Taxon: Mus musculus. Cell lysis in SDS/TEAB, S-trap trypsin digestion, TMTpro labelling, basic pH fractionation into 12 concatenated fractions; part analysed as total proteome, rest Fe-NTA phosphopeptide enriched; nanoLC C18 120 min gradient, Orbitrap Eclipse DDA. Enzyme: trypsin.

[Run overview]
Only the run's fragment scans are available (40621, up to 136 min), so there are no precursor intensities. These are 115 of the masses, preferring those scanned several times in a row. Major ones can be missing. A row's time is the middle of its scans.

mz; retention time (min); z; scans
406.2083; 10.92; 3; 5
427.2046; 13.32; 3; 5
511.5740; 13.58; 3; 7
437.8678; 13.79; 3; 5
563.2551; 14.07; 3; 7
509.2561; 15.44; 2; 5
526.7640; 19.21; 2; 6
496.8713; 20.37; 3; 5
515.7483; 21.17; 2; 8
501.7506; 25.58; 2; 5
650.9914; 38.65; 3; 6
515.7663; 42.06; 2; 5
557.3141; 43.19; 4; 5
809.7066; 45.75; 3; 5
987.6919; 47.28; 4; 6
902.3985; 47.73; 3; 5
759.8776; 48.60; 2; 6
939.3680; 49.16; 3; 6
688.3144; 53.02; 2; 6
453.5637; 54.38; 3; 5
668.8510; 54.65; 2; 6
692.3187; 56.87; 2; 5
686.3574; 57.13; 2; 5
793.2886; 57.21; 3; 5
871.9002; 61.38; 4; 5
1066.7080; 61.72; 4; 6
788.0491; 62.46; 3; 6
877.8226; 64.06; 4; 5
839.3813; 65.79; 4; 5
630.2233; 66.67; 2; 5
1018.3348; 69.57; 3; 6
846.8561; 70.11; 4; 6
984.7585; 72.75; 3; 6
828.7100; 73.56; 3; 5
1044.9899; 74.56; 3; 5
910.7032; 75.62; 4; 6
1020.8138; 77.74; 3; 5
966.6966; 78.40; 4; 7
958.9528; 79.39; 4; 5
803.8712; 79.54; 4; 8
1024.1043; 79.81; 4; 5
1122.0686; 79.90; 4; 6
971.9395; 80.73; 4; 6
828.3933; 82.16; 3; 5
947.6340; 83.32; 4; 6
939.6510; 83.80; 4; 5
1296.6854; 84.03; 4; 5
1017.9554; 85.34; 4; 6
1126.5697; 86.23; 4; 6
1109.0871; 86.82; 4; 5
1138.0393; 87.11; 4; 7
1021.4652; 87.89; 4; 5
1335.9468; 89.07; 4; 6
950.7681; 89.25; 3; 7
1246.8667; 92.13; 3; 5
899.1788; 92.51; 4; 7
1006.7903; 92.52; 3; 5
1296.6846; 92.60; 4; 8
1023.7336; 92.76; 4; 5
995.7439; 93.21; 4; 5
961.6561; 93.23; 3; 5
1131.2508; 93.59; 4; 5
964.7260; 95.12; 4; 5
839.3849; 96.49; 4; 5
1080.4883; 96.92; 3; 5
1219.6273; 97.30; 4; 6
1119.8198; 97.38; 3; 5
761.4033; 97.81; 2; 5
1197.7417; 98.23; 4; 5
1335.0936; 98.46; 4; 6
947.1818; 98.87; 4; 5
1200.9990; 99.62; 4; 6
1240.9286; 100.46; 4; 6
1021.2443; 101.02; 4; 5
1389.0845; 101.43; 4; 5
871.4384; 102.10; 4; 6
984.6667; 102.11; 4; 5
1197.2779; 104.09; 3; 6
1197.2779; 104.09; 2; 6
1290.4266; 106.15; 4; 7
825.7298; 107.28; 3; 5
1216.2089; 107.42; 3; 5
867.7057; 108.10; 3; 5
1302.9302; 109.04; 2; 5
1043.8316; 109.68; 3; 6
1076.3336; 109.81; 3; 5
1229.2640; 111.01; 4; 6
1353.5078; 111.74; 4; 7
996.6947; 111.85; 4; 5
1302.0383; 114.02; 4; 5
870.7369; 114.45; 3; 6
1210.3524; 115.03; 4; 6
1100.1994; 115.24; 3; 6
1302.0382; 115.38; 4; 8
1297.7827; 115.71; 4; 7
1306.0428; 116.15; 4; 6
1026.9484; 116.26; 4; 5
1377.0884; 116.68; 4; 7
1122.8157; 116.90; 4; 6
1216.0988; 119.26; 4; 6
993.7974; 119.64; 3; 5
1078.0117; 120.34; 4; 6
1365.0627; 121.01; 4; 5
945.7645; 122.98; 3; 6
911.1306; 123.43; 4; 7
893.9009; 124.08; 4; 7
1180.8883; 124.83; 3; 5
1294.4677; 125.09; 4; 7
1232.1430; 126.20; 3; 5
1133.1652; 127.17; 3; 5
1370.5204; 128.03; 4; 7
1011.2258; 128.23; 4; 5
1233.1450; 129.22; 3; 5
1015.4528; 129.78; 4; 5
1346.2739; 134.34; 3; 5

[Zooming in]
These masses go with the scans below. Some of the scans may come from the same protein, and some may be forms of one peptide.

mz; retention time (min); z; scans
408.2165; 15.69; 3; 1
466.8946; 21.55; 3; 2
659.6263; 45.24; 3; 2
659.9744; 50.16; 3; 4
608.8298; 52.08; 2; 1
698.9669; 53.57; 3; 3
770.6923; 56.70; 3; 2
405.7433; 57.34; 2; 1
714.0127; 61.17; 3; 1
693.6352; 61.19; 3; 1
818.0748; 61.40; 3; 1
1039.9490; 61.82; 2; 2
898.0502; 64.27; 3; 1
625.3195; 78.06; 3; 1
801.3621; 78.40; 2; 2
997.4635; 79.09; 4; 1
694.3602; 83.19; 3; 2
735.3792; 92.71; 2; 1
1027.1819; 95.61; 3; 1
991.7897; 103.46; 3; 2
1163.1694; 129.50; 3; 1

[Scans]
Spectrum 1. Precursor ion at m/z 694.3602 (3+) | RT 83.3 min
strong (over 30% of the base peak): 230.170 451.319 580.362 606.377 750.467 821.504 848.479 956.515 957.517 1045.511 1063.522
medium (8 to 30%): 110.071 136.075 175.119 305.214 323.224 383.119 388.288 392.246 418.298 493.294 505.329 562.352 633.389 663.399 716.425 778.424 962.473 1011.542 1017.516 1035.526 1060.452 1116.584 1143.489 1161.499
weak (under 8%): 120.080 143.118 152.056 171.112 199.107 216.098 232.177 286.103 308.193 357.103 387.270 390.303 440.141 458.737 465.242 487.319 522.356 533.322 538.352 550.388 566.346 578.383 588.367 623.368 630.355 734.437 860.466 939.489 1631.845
Assignment: [+304.2071]-STLGDS[+79.9663]DTVAGLEK[+304.2071] - 0.99
Fragment assignments: 143.118 is internal-LG-CO; 171.112 is internal-LG; 305.214 is whole tag; 392.246 is b1; 451.319 is y1; 493.294 is b2; 562.352 is y2-H2O; 578.383 is a3; 580.362 is y2; 588.367 is b3-H2O; 606.377 is b3; 663.399 is b4; 750.467 is y4; 778.424 is b5; 821.504 is y5; 962.473 is b7-H3PO4; 1060.452 is b7; 1063.522 is b8-H3PO4; 1143.489 is b8-H2O; 1161.499 is b8

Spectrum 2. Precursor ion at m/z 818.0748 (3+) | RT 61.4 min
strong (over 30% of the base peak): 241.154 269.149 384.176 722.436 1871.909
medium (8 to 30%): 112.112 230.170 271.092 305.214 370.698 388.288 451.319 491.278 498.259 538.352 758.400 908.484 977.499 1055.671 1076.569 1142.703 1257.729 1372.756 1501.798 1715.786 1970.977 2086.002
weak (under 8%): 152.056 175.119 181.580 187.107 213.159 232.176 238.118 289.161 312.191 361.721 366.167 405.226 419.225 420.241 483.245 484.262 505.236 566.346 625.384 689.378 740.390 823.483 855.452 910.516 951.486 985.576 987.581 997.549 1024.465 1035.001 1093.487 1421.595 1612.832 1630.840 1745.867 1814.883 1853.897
Assignment: [+304.2071]-DAPTS[+79.9663]PASVASSSSTPSSK[+304.2071] - 0.98
Fragment assignments: 305.214 is whole tag; 361.721 is y4++; 420.241 is b1; 451.319 is y1; 491.278 is b2; 538.352 is y2; 625.384 is y3; 689.378 is b4; 722.436 is y4; 758.400 is b5-H3PO4; 823.483 is y5; 855.452 is b6-H3PO4; 910.516 is y6; 997.549 is y7; 1024.465 is b7; 1093.487 is b8-H2O

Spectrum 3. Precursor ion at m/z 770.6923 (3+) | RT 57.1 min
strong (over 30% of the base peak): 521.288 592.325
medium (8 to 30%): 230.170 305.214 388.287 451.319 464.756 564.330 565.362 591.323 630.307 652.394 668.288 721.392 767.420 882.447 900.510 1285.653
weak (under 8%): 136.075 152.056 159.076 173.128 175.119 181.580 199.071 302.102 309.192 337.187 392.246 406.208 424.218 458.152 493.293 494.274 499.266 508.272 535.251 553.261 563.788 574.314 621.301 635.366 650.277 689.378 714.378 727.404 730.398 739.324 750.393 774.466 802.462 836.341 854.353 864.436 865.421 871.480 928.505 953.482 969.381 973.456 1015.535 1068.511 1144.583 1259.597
Assignment: [+304.2071]-SEAPLS[+79.9663]GSEDADDSNK[+304.2071] - 0.98
Fragment assignments: 305.214 is whole tag; 392.246 is b1; 451.319 is y1; 493.293 is a2; 521.288 is b2; 564.330 is a3; 565.362 is y2; 574.314 is b3-H2O; 592.325 is b3; 635.366 is y3-NH3; 652.394 is y3; 689.378 is b4; 750.393 is y4-NH3; 767.420 is y4; 774.466 is a5; 802.462 is b5; 864.436 is y5-H2O; 865.421 is y5-NH3; 871.480 is b6-H3PO4; 882.447 is y5; 928.505 is b7-H3PO4; 953.482 is y6; 1015.535 is b8-H3PO4; 1068.511 is y7; 1144.583 is b9-H3PO4; 1259.597 is b10-H3PO4

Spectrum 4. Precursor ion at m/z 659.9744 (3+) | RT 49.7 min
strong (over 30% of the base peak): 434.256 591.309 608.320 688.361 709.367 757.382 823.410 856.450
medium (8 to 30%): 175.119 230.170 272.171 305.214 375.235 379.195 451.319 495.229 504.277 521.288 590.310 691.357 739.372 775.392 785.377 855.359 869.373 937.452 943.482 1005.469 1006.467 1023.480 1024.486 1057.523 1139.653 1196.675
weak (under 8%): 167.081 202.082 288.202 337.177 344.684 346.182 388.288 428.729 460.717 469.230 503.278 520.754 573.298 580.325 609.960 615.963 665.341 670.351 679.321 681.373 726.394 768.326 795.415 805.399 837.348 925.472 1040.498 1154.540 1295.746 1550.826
Assignment: [+304.2071]-ESSTNNSVS[+79.9663]PSESLR - 0.99
Fragment assignments: 175.119 is y1; 202.082 is internal-NS; 288.202 is y2; 305.214 is whole tag; 344.684 is y6++; 375.235 is y3; 379.195 is y7-H3PO4++; 428.729 is y8-H3PO4++; 434.256 is b1; 503.278 is b2-H2O; 504.277 is y4; 521.288 is b2; 573.298 is y5-H2O; 580.325 is a3; 590.310 is b3-H2O; 591.309 is y5; 608.320 is b3; 670.351 is y6-H2O; 681.373 is a4; 688.361 is y6; 691.357 is b4-H2O; 709.367 is b4; 757.382 is y7-H3PO4; 795.415 is a5; 805.399 is b5-H2O; 823.410 is b5; 837.348 is y7-H2O; 855.359 is y7; 856.450 is y8-H3PO4; 937.452 is b6; 943.482 is y9-H3PO4; 1006.467 is b7-H2O; 1024.486 is b7; 1057.523 is y10-H3PO4

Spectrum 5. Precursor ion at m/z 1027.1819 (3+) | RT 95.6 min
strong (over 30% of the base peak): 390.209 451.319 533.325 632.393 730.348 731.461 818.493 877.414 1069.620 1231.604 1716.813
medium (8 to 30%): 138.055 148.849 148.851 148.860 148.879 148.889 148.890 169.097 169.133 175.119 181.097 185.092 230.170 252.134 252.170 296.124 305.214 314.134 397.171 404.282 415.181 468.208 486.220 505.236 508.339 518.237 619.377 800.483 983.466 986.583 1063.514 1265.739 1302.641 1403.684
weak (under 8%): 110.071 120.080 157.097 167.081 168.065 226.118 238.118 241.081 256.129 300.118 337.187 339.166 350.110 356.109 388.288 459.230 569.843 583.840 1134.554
Assignment: [+304.2071]-VEVVSPAT[+79.9663]PVPSETAPASVFPQN[+0.9840]GSAR - 0.90
Fragment assignments: 120.080 is F immonium; 157.097 is internal-SP-CO; 167.081 is internal-SP-H2O; 169.097 is internal-PA; 175.119 is y1; 185.092 is internal-SP; 226.118 is internal-PQ; 238.118 is internal-SPA-H2O; 256.129 is internal-SPA; 296.124 is internal-PSE-H2O; 305.214 is whole tag; 314.134 is internal-PSE; 350.110 is internal-PAT[+79.9663]; 390.209 is y4; 404.282 is b1; 415.181 is internal-PSET; 486.220 is internal-PSETA; 505.236 is y5; 533.325 is b2; 632.393 is b3; 730.348 is y7; 731.461 is b4; 800.483 is b5-H2O; 818.493 is b5; 877.414 is y8; 986.583 is b7; 1063.514 is y10; 1069.620 is b8-H3PO4; 1134.554 is y11; 1231.604 is y12; 1265.739 is b10-H3PO4; 1302.641 is y13; 1403.684 is y14; 1716.813 is y17

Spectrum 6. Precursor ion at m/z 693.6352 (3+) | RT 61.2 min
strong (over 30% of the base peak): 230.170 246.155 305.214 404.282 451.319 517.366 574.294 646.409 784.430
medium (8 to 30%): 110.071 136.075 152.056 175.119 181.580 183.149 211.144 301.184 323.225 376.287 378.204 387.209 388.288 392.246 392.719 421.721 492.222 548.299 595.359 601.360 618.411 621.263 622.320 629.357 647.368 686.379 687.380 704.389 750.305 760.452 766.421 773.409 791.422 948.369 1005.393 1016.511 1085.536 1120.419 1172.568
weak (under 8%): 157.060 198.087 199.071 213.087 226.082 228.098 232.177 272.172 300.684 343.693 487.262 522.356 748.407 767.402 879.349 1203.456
Assignment: [+304.2071]-VIENTDGS[+79.9663]EEEMDAR - 0.98
Fragment assignments: 175.119 is y1; 246.155 is y2; 305.214 is whole tag; 376.287 is a1; 404.282 is b1; 492.222 is y4; 517.366 is b2; 618.411 is a3; 621.263 is y5; 646.409 is b3; 750.305 is y6; 760.452 is b4; 879.349 is y7; 948.369 is y8-H3PO4; 1005.393 is y9-H3PO4; 1016.511 is b7-NH3; 1120.419 is y10-H3PO4

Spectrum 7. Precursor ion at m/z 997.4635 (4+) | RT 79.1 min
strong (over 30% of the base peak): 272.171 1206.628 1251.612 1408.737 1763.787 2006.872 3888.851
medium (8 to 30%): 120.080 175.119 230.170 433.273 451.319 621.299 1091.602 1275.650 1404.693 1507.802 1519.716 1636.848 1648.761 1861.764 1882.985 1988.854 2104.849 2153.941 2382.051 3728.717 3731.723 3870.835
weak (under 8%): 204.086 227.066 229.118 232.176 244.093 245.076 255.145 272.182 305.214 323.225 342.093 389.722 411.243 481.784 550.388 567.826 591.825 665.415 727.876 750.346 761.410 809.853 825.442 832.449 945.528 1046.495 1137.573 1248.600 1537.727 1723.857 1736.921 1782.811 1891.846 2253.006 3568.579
Assignment: [+304.2071]-SRTEALEDS[+79.9663]EDEDQDFVEVPEK[+304.2071]EGYEPR - 0.99
Fragment assignments: 120.080 is F immonium; 175.119 is y1; 227.066 is internal-ED-H2O; 229.118 is internal-VE; 244.093 is internal-DQ; 245.076 is internal-ED; 255.145 is y2-NH3; 272.171 is y2; 305.214 is whole tag; 389.722 is b4++; 481.784 is b6++; 591.825 is y7++; 621.299 is y5; 750.346 is y6; 761.410 is b4-NH3; 832.449 is b5-NH3; 945.528 is b6-NH3; 1091.602 is b7; 1206.628 is b8; 1275.650 is b9-H3PO4; 1404.693 is b10-H3PO4; 1408.737 is y9; 1507.802 is y10; 1519.716 is b11-H3PO4; 1636.848 is y11; 1648.761 is b12-H3PO4; 1763.787 is b13-H3PO4; 1861.764 is b13; 1882.985 is y13; 1891.846 is b14-H3PO4; 2006.872 is b15-H3PO4; 2104.849 is b15; 2153.941 is b16-H3PO4; 2253.006 is b17-H3PO4; 2382.051 is b18-H3PO4

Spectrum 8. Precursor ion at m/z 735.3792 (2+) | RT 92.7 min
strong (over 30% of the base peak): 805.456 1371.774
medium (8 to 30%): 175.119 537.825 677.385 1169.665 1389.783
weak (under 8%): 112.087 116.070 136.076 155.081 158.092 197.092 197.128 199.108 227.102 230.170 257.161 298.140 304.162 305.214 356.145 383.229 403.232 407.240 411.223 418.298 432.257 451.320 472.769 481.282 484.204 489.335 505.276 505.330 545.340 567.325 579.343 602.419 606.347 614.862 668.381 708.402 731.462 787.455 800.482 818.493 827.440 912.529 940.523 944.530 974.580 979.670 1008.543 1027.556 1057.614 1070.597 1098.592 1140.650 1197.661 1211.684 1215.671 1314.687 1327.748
Assignment: [+42.0106]-TAT[+79.9663]LRPYLSAVR - 0.98
Fragment assignments: 112.087 is R-NH3 immonium; 116.070 is a1; 136.076 is Y immonium; 158.092 is y1-NH3; 175.119 is y1; 197.092 is b2-H2O; 257.161 is y2-NH3; 298.140 is b3-H3PO4; 403.232 is y7++; 411.223 is b4-H3PO4; 432.257 is y4; 472.769 is y8-NH3++; 481.282 is y8++; 537.825 is y9++; 545.340 is y5; 567.325 is b5-H3PO4; 579.343 is y10-H3PO4++; 614.862 is y11-H3PO4++; 708.402 is y6; 805.456 is y7; 827.440 is b7-H3PO4; 940.523 is b8-H3PO4; 944.530 is y8-NH3; 1027.556 is b9-H3PO4; 1057.614 is y9-NH3; 1098.592 is b10-H3PO4; 1197.661 is b11-H3PO4

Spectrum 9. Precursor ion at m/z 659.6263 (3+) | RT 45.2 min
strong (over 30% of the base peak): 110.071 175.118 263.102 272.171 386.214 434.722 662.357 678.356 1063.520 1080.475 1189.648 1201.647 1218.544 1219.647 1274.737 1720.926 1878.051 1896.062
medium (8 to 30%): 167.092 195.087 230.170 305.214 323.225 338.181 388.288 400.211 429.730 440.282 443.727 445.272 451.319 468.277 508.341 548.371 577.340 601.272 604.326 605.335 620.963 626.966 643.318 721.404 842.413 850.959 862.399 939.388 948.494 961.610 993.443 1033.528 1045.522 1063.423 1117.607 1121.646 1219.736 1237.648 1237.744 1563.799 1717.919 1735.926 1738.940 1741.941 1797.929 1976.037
Assignment: [+304.2071]-YHGHSMS[+79.9663]DPGVSYR - 0.98
Fragment assignments: 110.071 is H immonium; 175.118 is y1; 305.214 is whole tag; 338.181 is y2; 400.211 is b4++; 434.722 is b5-H2O++; 440.282 is a1; 443.727 is b5++; 468.277 is b1; 577.340 is a2; 601.272 is b8-H3PO4++; 605.335 is b2; 626.966 is precursor-H3PO4+++; 662.357 is b3; 678.356 is y6; 862.399 is y8-H3PO4; 993.443 is y9-H3PO4; 1080.475 is y10-H3PO4

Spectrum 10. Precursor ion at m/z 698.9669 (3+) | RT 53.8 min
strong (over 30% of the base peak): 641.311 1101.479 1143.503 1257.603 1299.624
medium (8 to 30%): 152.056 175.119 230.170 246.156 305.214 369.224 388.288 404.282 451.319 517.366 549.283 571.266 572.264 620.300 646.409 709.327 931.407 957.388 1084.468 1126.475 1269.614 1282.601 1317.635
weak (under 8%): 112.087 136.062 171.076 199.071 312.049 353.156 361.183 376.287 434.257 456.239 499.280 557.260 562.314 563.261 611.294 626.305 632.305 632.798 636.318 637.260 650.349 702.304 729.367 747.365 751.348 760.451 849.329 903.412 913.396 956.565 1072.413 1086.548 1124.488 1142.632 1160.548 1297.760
Against scan 6, the neutral mass is about 16.00 Da heavier. The peaks in common include scan 6's b1, b2, b3, b4, y1 and y2. Shifted by that mass: that scan's y5 to 637.260.
Assignment: [+304.2071]-VIENT[+79.9663]DGSEEEM[+15.9949]DAR - 0.65 / [+304.2071]-VIENTDGS[+79.9663]EEEM[+15.9949]DAR - 0.20
Fragment assignments for the first candidate: 112.087 is R-NH3 immonium; 175.119 is y1; 246.156 is y2; 305.214 is whole tag; 361.183 is y3; 376.287 is a1; 404.282 is b1; 517.366 is b2; 637.260 is y5; 646.409 is b3; 702.304 is y6-CH4SO; 760.451 is b4

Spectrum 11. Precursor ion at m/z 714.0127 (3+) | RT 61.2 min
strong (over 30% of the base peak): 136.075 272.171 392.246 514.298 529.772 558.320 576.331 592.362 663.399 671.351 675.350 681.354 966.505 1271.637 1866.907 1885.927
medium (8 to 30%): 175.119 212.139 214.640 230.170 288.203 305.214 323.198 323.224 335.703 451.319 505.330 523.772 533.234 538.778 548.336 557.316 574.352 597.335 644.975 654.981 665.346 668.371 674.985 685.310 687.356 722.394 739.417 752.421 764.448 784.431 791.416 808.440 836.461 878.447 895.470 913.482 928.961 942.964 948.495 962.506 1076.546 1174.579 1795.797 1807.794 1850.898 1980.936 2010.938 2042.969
Assignment: [+304.2071]-SLSATSDYSSS[+79.9663]LERPR - 0.65 / [+304.2071]-SLSATSDYSS[+79.9663]SLERPR - 0.20 / [+304.2071]-SLSATSDYS[+79.9663]SSLERPR - 0.15
Fragment assignments for the first candidate: 136.075 is Y immonium; 175.119 is y1; 214.640 is y3++; 272.171 is y2; 305.214 is whole tag; 335.703 is y5++; 392.246 is b1; 505.330 is b2; 538.778 is y9-H3PO4++; 557.316 is y4; 574.352 is b3-H2O; 592.362 is b3; 663.399 is b4; 681.354 is precursor-H3PO4+++; 739.417 is y6-H3PO4; 764.448 is b5; 913.482 is y8-H3PO4; 948.495 is b7-H2O; 966.505 is b7; 1076.546 is y9-H3PO4

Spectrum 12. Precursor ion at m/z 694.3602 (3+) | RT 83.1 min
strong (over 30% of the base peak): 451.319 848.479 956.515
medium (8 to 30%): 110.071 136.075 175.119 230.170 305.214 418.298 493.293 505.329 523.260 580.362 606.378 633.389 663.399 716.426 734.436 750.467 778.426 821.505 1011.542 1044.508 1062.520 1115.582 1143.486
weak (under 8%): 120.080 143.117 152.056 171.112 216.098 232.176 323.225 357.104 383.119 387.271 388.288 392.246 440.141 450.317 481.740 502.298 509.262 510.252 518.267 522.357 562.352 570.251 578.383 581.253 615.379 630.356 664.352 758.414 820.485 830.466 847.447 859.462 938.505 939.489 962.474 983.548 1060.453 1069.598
The same precursor as scan 1 and at about the same time. The peaks in common include scan 1's b3, b4, b5, b7, y1, y2, y4 and y5.
Assignment: [+304.2071]-STLGDS[+79.9663]DTVAGLEK[+304.2071] - 0.99
Fragment assignments: 305.214 is whole tag; 392.246 is b1; 451.319 is y1; 493.293 is b2; 562.352 is y2-H2O; 578.383 is a3; 580.362 is y2; 606.378 is b3; 663.399 is b4; 750.467 is y4; 778.426 is b5; 821.505 is y5; 847.447 is b6-H3PO4; 962.474 is b7-H3PO4; 1060.453 is b7; 1143.486 is b8-H2O

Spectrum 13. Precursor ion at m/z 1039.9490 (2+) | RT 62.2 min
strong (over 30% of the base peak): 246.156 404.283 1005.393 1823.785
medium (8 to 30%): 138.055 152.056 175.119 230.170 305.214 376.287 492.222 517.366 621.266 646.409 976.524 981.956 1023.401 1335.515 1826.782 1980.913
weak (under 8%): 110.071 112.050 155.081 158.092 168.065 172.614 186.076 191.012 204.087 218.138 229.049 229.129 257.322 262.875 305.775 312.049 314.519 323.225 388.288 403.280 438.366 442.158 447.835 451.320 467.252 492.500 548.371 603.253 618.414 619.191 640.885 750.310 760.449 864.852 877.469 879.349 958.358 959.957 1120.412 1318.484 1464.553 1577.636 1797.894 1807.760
The same neutral mass as scan 6, at another charge. The peaks in common include that scan's b3, b4, y1, y2, y4, y5, y6 and y7.
Assignment: [+304.2071]-VIENTDGS[+79.9663]EEEMDAR - 0.98
Fragment assignments: 158.092 is y1-NH3; 175.119 is y1; 229.129 is y2-NH3; 246.156 is y2; 305.214 is whole tag; 376.287 is a1; 404.283 is b1; 492.222 is y4; 517.366 is b2; 603.253 is y5-H2O; 618.414 is a3; 621.266 is y5; 646.409 is b3; 750.310 is y6; 760.449 is b4; 879.349 is y7; 976.524 is b6; 1005.393 is y9-H3PO4; 1120.412 is y10-H3PO4; 1335.515 is y12-H3PO4; 1464.553 is y13-H3PO4; 1577.636 is y14-H3PO4

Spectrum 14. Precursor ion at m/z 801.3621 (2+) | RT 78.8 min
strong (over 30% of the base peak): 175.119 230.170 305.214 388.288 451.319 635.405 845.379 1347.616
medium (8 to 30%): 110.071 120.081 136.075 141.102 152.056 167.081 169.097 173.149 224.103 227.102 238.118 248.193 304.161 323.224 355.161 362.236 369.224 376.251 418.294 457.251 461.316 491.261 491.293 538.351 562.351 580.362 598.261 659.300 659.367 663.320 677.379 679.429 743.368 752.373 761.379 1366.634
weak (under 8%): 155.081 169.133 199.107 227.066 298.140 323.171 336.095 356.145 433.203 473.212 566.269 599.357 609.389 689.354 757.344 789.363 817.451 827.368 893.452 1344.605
Assignment: [+304.2071]-GS[+79.9663]LDWPEEER - 0.99
Fragment assignments: 175.119 is y1; 304.161 is y2; 305.214 is whole tag; 356.145 is internal-PEE; 362.236 is b1; 433.203 is y3; 659.300 is y5; 659.367 is b4-H3PO4; 752.373 is precursor-H3PO4++; 757.344 is b4; 827.368 is y6-H2O; 845.379 is y6

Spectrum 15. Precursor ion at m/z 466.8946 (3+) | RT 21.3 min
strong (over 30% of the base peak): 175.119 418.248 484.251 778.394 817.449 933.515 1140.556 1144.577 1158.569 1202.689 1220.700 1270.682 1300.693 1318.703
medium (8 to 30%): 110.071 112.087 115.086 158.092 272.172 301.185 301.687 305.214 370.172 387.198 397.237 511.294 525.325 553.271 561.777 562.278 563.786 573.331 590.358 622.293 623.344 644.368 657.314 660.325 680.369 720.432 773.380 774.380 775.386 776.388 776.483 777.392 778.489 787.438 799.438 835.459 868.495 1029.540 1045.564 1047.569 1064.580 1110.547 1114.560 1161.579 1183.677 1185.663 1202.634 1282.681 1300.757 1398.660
Assignment: [+304.2071]-ERASS[+79.9663]PPDR - 0.95
Fragment assignments: 112.087 is R-NH3 immonium; 158.092 is y1-NH3; 175.119 is y1; 305.214 is whole tag; 370.172 is y3-NH3; 387.198 is y3; 484.251 is y4; 553.271 is y5-H3PO4; 563.786 is b8-H3PO4++; 573.331 is b2-NH3; 590.358 is b2; 644.368 is b3-NH3; 817.449 is b5-H3PO4

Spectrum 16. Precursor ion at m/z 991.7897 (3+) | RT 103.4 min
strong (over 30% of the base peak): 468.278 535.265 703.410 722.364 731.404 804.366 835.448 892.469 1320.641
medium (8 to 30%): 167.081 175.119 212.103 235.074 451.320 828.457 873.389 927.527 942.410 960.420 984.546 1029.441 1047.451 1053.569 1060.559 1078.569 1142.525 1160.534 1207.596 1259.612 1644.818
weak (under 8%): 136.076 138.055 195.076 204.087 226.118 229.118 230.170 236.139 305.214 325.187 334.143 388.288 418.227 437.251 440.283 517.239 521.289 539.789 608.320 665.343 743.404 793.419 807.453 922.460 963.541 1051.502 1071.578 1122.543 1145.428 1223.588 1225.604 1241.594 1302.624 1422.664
Assignment: [+304.2071]-SESGGLGVSM[+15.9949]VEYVLSSS[+79.9663]PGDSC[+57.0215]LR - 0.95
Fragment assignments: 136.076 is Y immonium; 175.119 is y1; 229.118 is internal-VE; 235.074 is internal-SM[+15.9949]; 305.214 is whole tag; 334.143 is internal-VSM[+15.9949]; 521.289 is b2; 535.265 is y4; 608.320 is b3; 665.343 is b4; 722.364 is b5; 804.366 is y7; 807.453 is a6; 835.448 is b6; 873.389 is y8-H3PO4; 892.469 is b7; 960.420 is y9-H3PO4; 1047.451 is y10-H3PO4; 1060.559 is b9-H2O; 1078.569 is b9; 1145.428 is y10; 1160.534 is y11-H3PO4; 1207.596 is b10-H2O; 1225.604 is b10; 1259.612 is y12-H3PO4; 1422.664 is y13-H3PO4

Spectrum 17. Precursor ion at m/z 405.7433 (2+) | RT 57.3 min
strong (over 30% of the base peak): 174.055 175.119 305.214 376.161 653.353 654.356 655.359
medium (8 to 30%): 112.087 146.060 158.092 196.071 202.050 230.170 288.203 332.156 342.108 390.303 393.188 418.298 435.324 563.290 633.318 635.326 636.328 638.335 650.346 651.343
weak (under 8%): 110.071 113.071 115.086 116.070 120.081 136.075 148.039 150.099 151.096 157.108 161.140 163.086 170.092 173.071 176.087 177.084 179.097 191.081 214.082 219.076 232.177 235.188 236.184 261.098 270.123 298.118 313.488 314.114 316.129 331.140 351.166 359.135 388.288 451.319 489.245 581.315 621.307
Assignment: no reliable match

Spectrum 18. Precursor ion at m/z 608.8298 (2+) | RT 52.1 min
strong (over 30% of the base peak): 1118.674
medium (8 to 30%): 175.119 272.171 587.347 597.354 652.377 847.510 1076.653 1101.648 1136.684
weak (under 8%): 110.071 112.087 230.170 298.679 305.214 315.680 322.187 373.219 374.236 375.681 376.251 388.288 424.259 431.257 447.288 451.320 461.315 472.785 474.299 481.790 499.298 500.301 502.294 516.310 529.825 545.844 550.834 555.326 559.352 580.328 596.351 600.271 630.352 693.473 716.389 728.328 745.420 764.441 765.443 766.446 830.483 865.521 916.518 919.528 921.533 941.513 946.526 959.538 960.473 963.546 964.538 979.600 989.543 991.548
Assignment: [+304.2071]-RFIGS[+79.9663]PR - 0.90
Fragment assignments: 112.087 is R-NH3 immonium; 175.119 is y1; 272.171 is y2; 305.214 is whole tag; 424.259 is b5-H3PO4++; 461.315 is b1; 472.785 is b6-H3PO4++; 693.473 is a3; 847.510 is b5-H3PO4

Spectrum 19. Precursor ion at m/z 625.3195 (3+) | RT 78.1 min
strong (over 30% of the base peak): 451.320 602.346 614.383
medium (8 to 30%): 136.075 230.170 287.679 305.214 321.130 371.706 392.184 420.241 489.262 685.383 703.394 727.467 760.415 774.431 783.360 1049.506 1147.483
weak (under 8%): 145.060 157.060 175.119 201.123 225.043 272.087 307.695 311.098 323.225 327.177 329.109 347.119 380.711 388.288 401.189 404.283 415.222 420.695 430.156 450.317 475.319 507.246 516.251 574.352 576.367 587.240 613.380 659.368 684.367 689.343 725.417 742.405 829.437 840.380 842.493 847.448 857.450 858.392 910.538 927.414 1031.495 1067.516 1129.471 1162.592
Assignment: [+304.2071]-DS[+79.9663]LTGSSDLYK[+304.2071] - 0.99
Fragment assignments: 136.075 is Y immonium; 145.060 is internal-GS; 305.214 is whole tag; 307.695 is y2++; 347.119 is internal-GSSD; 392.184 is internal-DLY; 420.241 is b1; 451.320 is y1; 489.262 is b2-H3PO4; 587.240 is b2; 602.346 is b3-H3PO4; 614.383 is y2; 703.394 is b4-H3PO4; 727.467 is y3; 760.415 is b5-H3PO4; 783.360 is b4-H2O; 840.380 is b5-H2O; 842.493 is y4; 847.448 is b6-H3PO4; 858.392 is b5; 927.414 is b6-H2O; 1049.506 is b8-H3PO4; 1129.471 is b8-H2O; 1147.483 is b8; 1162.592 is b9-H3PO4

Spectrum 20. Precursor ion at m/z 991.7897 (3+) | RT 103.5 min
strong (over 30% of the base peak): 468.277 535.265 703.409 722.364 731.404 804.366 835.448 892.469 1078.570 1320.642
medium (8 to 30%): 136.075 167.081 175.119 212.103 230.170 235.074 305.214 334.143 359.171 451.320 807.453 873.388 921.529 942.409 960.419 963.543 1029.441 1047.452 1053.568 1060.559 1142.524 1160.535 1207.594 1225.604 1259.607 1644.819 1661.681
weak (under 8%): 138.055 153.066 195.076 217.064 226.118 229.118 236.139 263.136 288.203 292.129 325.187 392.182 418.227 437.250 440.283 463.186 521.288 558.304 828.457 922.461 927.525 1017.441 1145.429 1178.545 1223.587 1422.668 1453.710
The same precursor as scan 16 and at about the same time. Recurring here: scan 16's b6, b7, b9, b10, y1, y4, y7 and y10.
Assignment: [+304.2071]-SESGGLGVSM[+15.9949]VEYVLSSS[+79.9663]PGDSC[+57.0215]LR - 0.98
Fragment assignments: 136.075 is Y immonium; 175.119 is y1; 217.064 is internal-SM[+15.9949]-H2O; 229.118 is internal-VE; 235.074 is internal-SM[+15.9949]; 288.203 is y2; 305.214 is whole tag; 334.143 is internal-VSM[+15.9949]; 392.182 is internal-VEY; 463.186 is internal-SM[+15.9949]VE; 521.288 is b2; 535.265 is y4; 722.364 is b5; 804.366 is y7; 807.453 is a6; 835.448 is b6; 873.388 is y8-H3PO4; 892.469 is b7; 960.419 is y9-H3PO4; 1047.452 is y10-H3PO4; 1060.559 is b9-H2O; 1078.570 is b9; 1145.429 is y10; 1160.535 is y11-H3PO4; 1207.594 is b10-H2O; 1225.604 is b10; 1259.607 is y12-H3PO4; 1422.668 is y13-H3PO4; 1453.710 is b12

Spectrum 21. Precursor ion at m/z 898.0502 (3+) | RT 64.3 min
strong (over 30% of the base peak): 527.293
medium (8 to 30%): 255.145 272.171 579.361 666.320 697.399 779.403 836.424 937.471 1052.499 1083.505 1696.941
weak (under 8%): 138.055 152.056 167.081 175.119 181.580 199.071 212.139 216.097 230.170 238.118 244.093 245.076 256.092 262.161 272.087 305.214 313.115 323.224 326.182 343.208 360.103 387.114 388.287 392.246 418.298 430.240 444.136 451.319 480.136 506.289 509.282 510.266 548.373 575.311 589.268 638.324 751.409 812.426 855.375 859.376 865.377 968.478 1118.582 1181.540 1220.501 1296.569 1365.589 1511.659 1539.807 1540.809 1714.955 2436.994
Assignment: [+304.2071]-SNC[+57.0215]LGTDEDSQDS[+79.9663]SDGIPSAPR - 0.55 / [+304.2071]-SNC[+57.0215]LGTDEDSQDSS[+79.9663]DGIPSAPR - 0.40
Fragment assignments for the first candidate: 175.119 is y1; 216.097 is internal-SQ; 244.093 is internal-QD; 245.076 is internal-DE; 255.145 is y2-NH3; 272.171 is y2; 305.214 is whole tag; 326.182 is y3-NH3; 343.208 is y3; 360.103 is internal-DED; 392.246 is b1; 430.240 is y4; 506.289 is b2; 509.282 is y5-H2O; 510.266 is y5-NH3; 527.293 is y5; 638.324 is a3; 666.320 is b3; 697.399 is y7; 751.409 is a4; 779.403 is b4; 812.426 is y8; 836.424 is b5; 937.471 is b6; 968.478 is y10-H3PO4; 1052.499 is b7; 1083.505 is y11-H3PO4; 1181.540 is b8; 1296.569 is b9; 1365.589 is b10-H2O; 1511.659 is b11

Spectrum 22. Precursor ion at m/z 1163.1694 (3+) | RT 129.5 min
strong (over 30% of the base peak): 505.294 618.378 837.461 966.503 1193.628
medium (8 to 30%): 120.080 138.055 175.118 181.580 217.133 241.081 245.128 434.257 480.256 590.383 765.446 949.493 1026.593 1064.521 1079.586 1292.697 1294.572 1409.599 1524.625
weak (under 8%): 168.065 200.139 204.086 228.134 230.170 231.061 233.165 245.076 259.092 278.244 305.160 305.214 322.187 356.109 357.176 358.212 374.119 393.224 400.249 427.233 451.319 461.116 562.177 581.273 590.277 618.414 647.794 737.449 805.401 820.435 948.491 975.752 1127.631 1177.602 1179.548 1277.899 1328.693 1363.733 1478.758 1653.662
Assignment: [+304.2071]-EALFS[+79.9663]DDDDDDEEEDAVNLEPFISAFR - 0.99
Fragment assignments: 120.080 is F immonium; 175.118 is y1; 200.139 is internal-NL-CO; 217.133 is internal-PF-CO; 228.134 is internal-NL; 231.061 is internal-DD; 241.081 is internal-EE-H2O; 245.076 is internal-DE; 245.128 is internal-PF; 259.092 is internal-EE; 305.160 is y2-NH3; 305.214 is whole tag; 322.187 is y2; 356.109 is internal-DEE-H2O; 357.176 is internal-NLE; 358.212 is internal-PFI; 374.119 is internal-DEE; 393.224 is y3; 434.257 is b1; 461.116 is internal-DDDD; 480.256 is y4; 505.294 is b2; 590.383 is a3; 618.378 is b3; 737.449 is a4; 765.446 is b4; 820.435 is y7-NH3; 837.461 is y7; 948.491 is y8-H2O; 949.493 is b6-H3PO4; 966.503 is y8; 1064.521 is b7-H3PO4; 1079.586 is y9; 1179.548 is b8-H3PO4; 1193.628 is y10; 1292.697 is y11; 1294.572 is b9-H3PO4; 1363.733 is y12; 1409.599 is b10-H3PO4; 1478.758 is y13; 1524.625 is b11-H3PO4; 1653.662 is b12-H3PO4

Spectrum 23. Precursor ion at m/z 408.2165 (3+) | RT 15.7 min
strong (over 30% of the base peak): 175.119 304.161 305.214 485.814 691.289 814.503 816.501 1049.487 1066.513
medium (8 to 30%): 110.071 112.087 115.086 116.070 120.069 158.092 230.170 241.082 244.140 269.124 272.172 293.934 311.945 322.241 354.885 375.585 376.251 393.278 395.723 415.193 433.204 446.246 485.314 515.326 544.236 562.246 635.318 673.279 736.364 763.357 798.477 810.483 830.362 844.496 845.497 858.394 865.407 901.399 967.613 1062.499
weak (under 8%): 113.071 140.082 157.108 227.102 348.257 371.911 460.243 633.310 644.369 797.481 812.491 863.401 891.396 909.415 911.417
Assignment: [+304.2071]-AREEEER - 0.99
Fragment assignments: 112.087 is R-NH3 immonium; 157.108 is y1-H2O; 158.092 is y1-NH3; 175.119 is y1; 304.161 is y2; 305.214 is whole tag; 348.257 is a1; 376.251 is b1; 395.723 is b4++; 415.193 is y3-H2O; 433.204 is y3; 460.243 is b5++; 515.326 is b2-NH3; 544.236 is y4-H2O; 562.246 is y4; 644.369 is b3-NH3; 673.279 is y5-H2O; 691.289 is y5; 830.362 is y6-NH3

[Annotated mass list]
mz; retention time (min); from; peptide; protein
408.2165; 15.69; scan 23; [+304.2071]-AREEEER; Arglu1 (or a close relative)
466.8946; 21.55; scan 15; [+304.2071]-ERASS[+79.9663]PPDR; Arglu1
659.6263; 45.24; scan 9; [+304.2071]-YHGHSMS[+79.9663]DPGVSYR; Pdha1
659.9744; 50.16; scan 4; [+304.2071]-ESSTNNSVS[+79.9663]PSESLR; Tle3
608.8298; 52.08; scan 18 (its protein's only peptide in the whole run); [+304.2071]-RFIGS[+79.9663]PR; Rps6kb1 (rests on one peptide)
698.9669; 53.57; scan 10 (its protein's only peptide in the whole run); [+304.2071]-VIENT[+79.9663]DGSEEEM[+15.9949]DAR (site uncertain); Myh11 (rests on one peptide)
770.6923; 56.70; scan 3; [+304.2071]-SEAPLS[+79.9663]GSEDADDSNK[+304.2071]; Eif5b
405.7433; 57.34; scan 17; unlabelled; -
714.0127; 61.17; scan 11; [+304.2071]-SLSATSDYSSS[+79.9663]LERPR (site uncertain); Pde4dip
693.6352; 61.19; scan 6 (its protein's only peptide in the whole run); [+304.2071]-VIENTDGS[+79.9663]EEEMDAR; Myh11 (rests on one peptide)
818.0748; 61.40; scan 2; [+304.2071]-DAPTS[+79.9663]PASVASSSSTPSSK[+304.2071]; Tle3
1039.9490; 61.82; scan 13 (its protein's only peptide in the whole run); [+304.2071]-VIENTDGS[+79.9663]EEEMDAR; Myh11 (rests on one peptide)
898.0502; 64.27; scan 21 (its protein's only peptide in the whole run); [+304.2071]-SNC[+57.0215]LGTDEDSQDS[+79.9663]SDGIPSAPR (site uncertain); Kat5 (rests on one peptide)
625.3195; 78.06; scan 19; [+304.2071]-DS[+79.9663]LTGSSDLYK[+304.2071]; Pum1
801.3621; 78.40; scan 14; [+304.2071]-GS[+79.9663]LDWPEEER; Cep170b
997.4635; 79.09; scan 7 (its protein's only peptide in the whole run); [+304.2071]-SRTEALEDS[+79.9663]EDEDQDFVEVPEK[+304.2071]EGYEPR; Uvssa (rests on one peptide)
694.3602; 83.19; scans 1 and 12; [+304.2071]-STLGDS[+79.9663]DTVAGLEK[+304.2071]; Pde4dip
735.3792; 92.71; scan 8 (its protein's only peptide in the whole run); [+42.0106]-TAT[+79.9663]LRPYLSAVR; Arpc4 (rests on one peptide)
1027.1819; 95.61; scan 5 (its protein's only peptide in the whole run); [+304.2071]-VEVVSPAT[+79.9663]PVPSETAPASVFPQN[+0.9840]GSAR; Kat5 (rests on one peptide)
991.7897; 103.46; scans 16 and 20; [+304.2071]-SESGGLGVSM[+15.9949]VEYVLSSS[+79.9663]PGDSC[+57.0215]LR; Pum1
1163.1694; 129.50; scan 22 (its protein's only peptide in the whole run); [+304.2071]-EALFS[+79.9663]DDDDDDEEEDAVNLEPFISAFR; Gprasp1 (rests on one peptide)

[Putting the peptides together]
- Scans 1, 11 and 12: 2 peptides of Myomegalin (Pde4dip, Q80YT7). These scans cover residues 742-755 and 1327-1342 of its 2224 residues.
- Scans 2 and 4: 2 peptides of Transducin-like enhancer protein 3 (Tle3, Q08122). These scans cover residues 195-209 and 282-300 of its 772 residues.
- Scans 5 and 21: 2 peptides of Histone acetyltransferase KAT5 (Kat5, Q8CHK4). These scans cover residues 151-177 and 190-211 of its 513 residues.
- Scans 15 and 23: 2 peptides of Arginine and glutamate-rich protein 1 (Arglu1, Q3UL36). These scans cover residues 71-79 and 187-193 of its 271 residues. 1 of the peptides could also come from a close relative.
- Scans 16, 19 and 20: 2 peptides of Pumilio homolog 1 (Pum1, Q80U78). These scans cover residues 212-236 and 709-719 of its 1189 residues.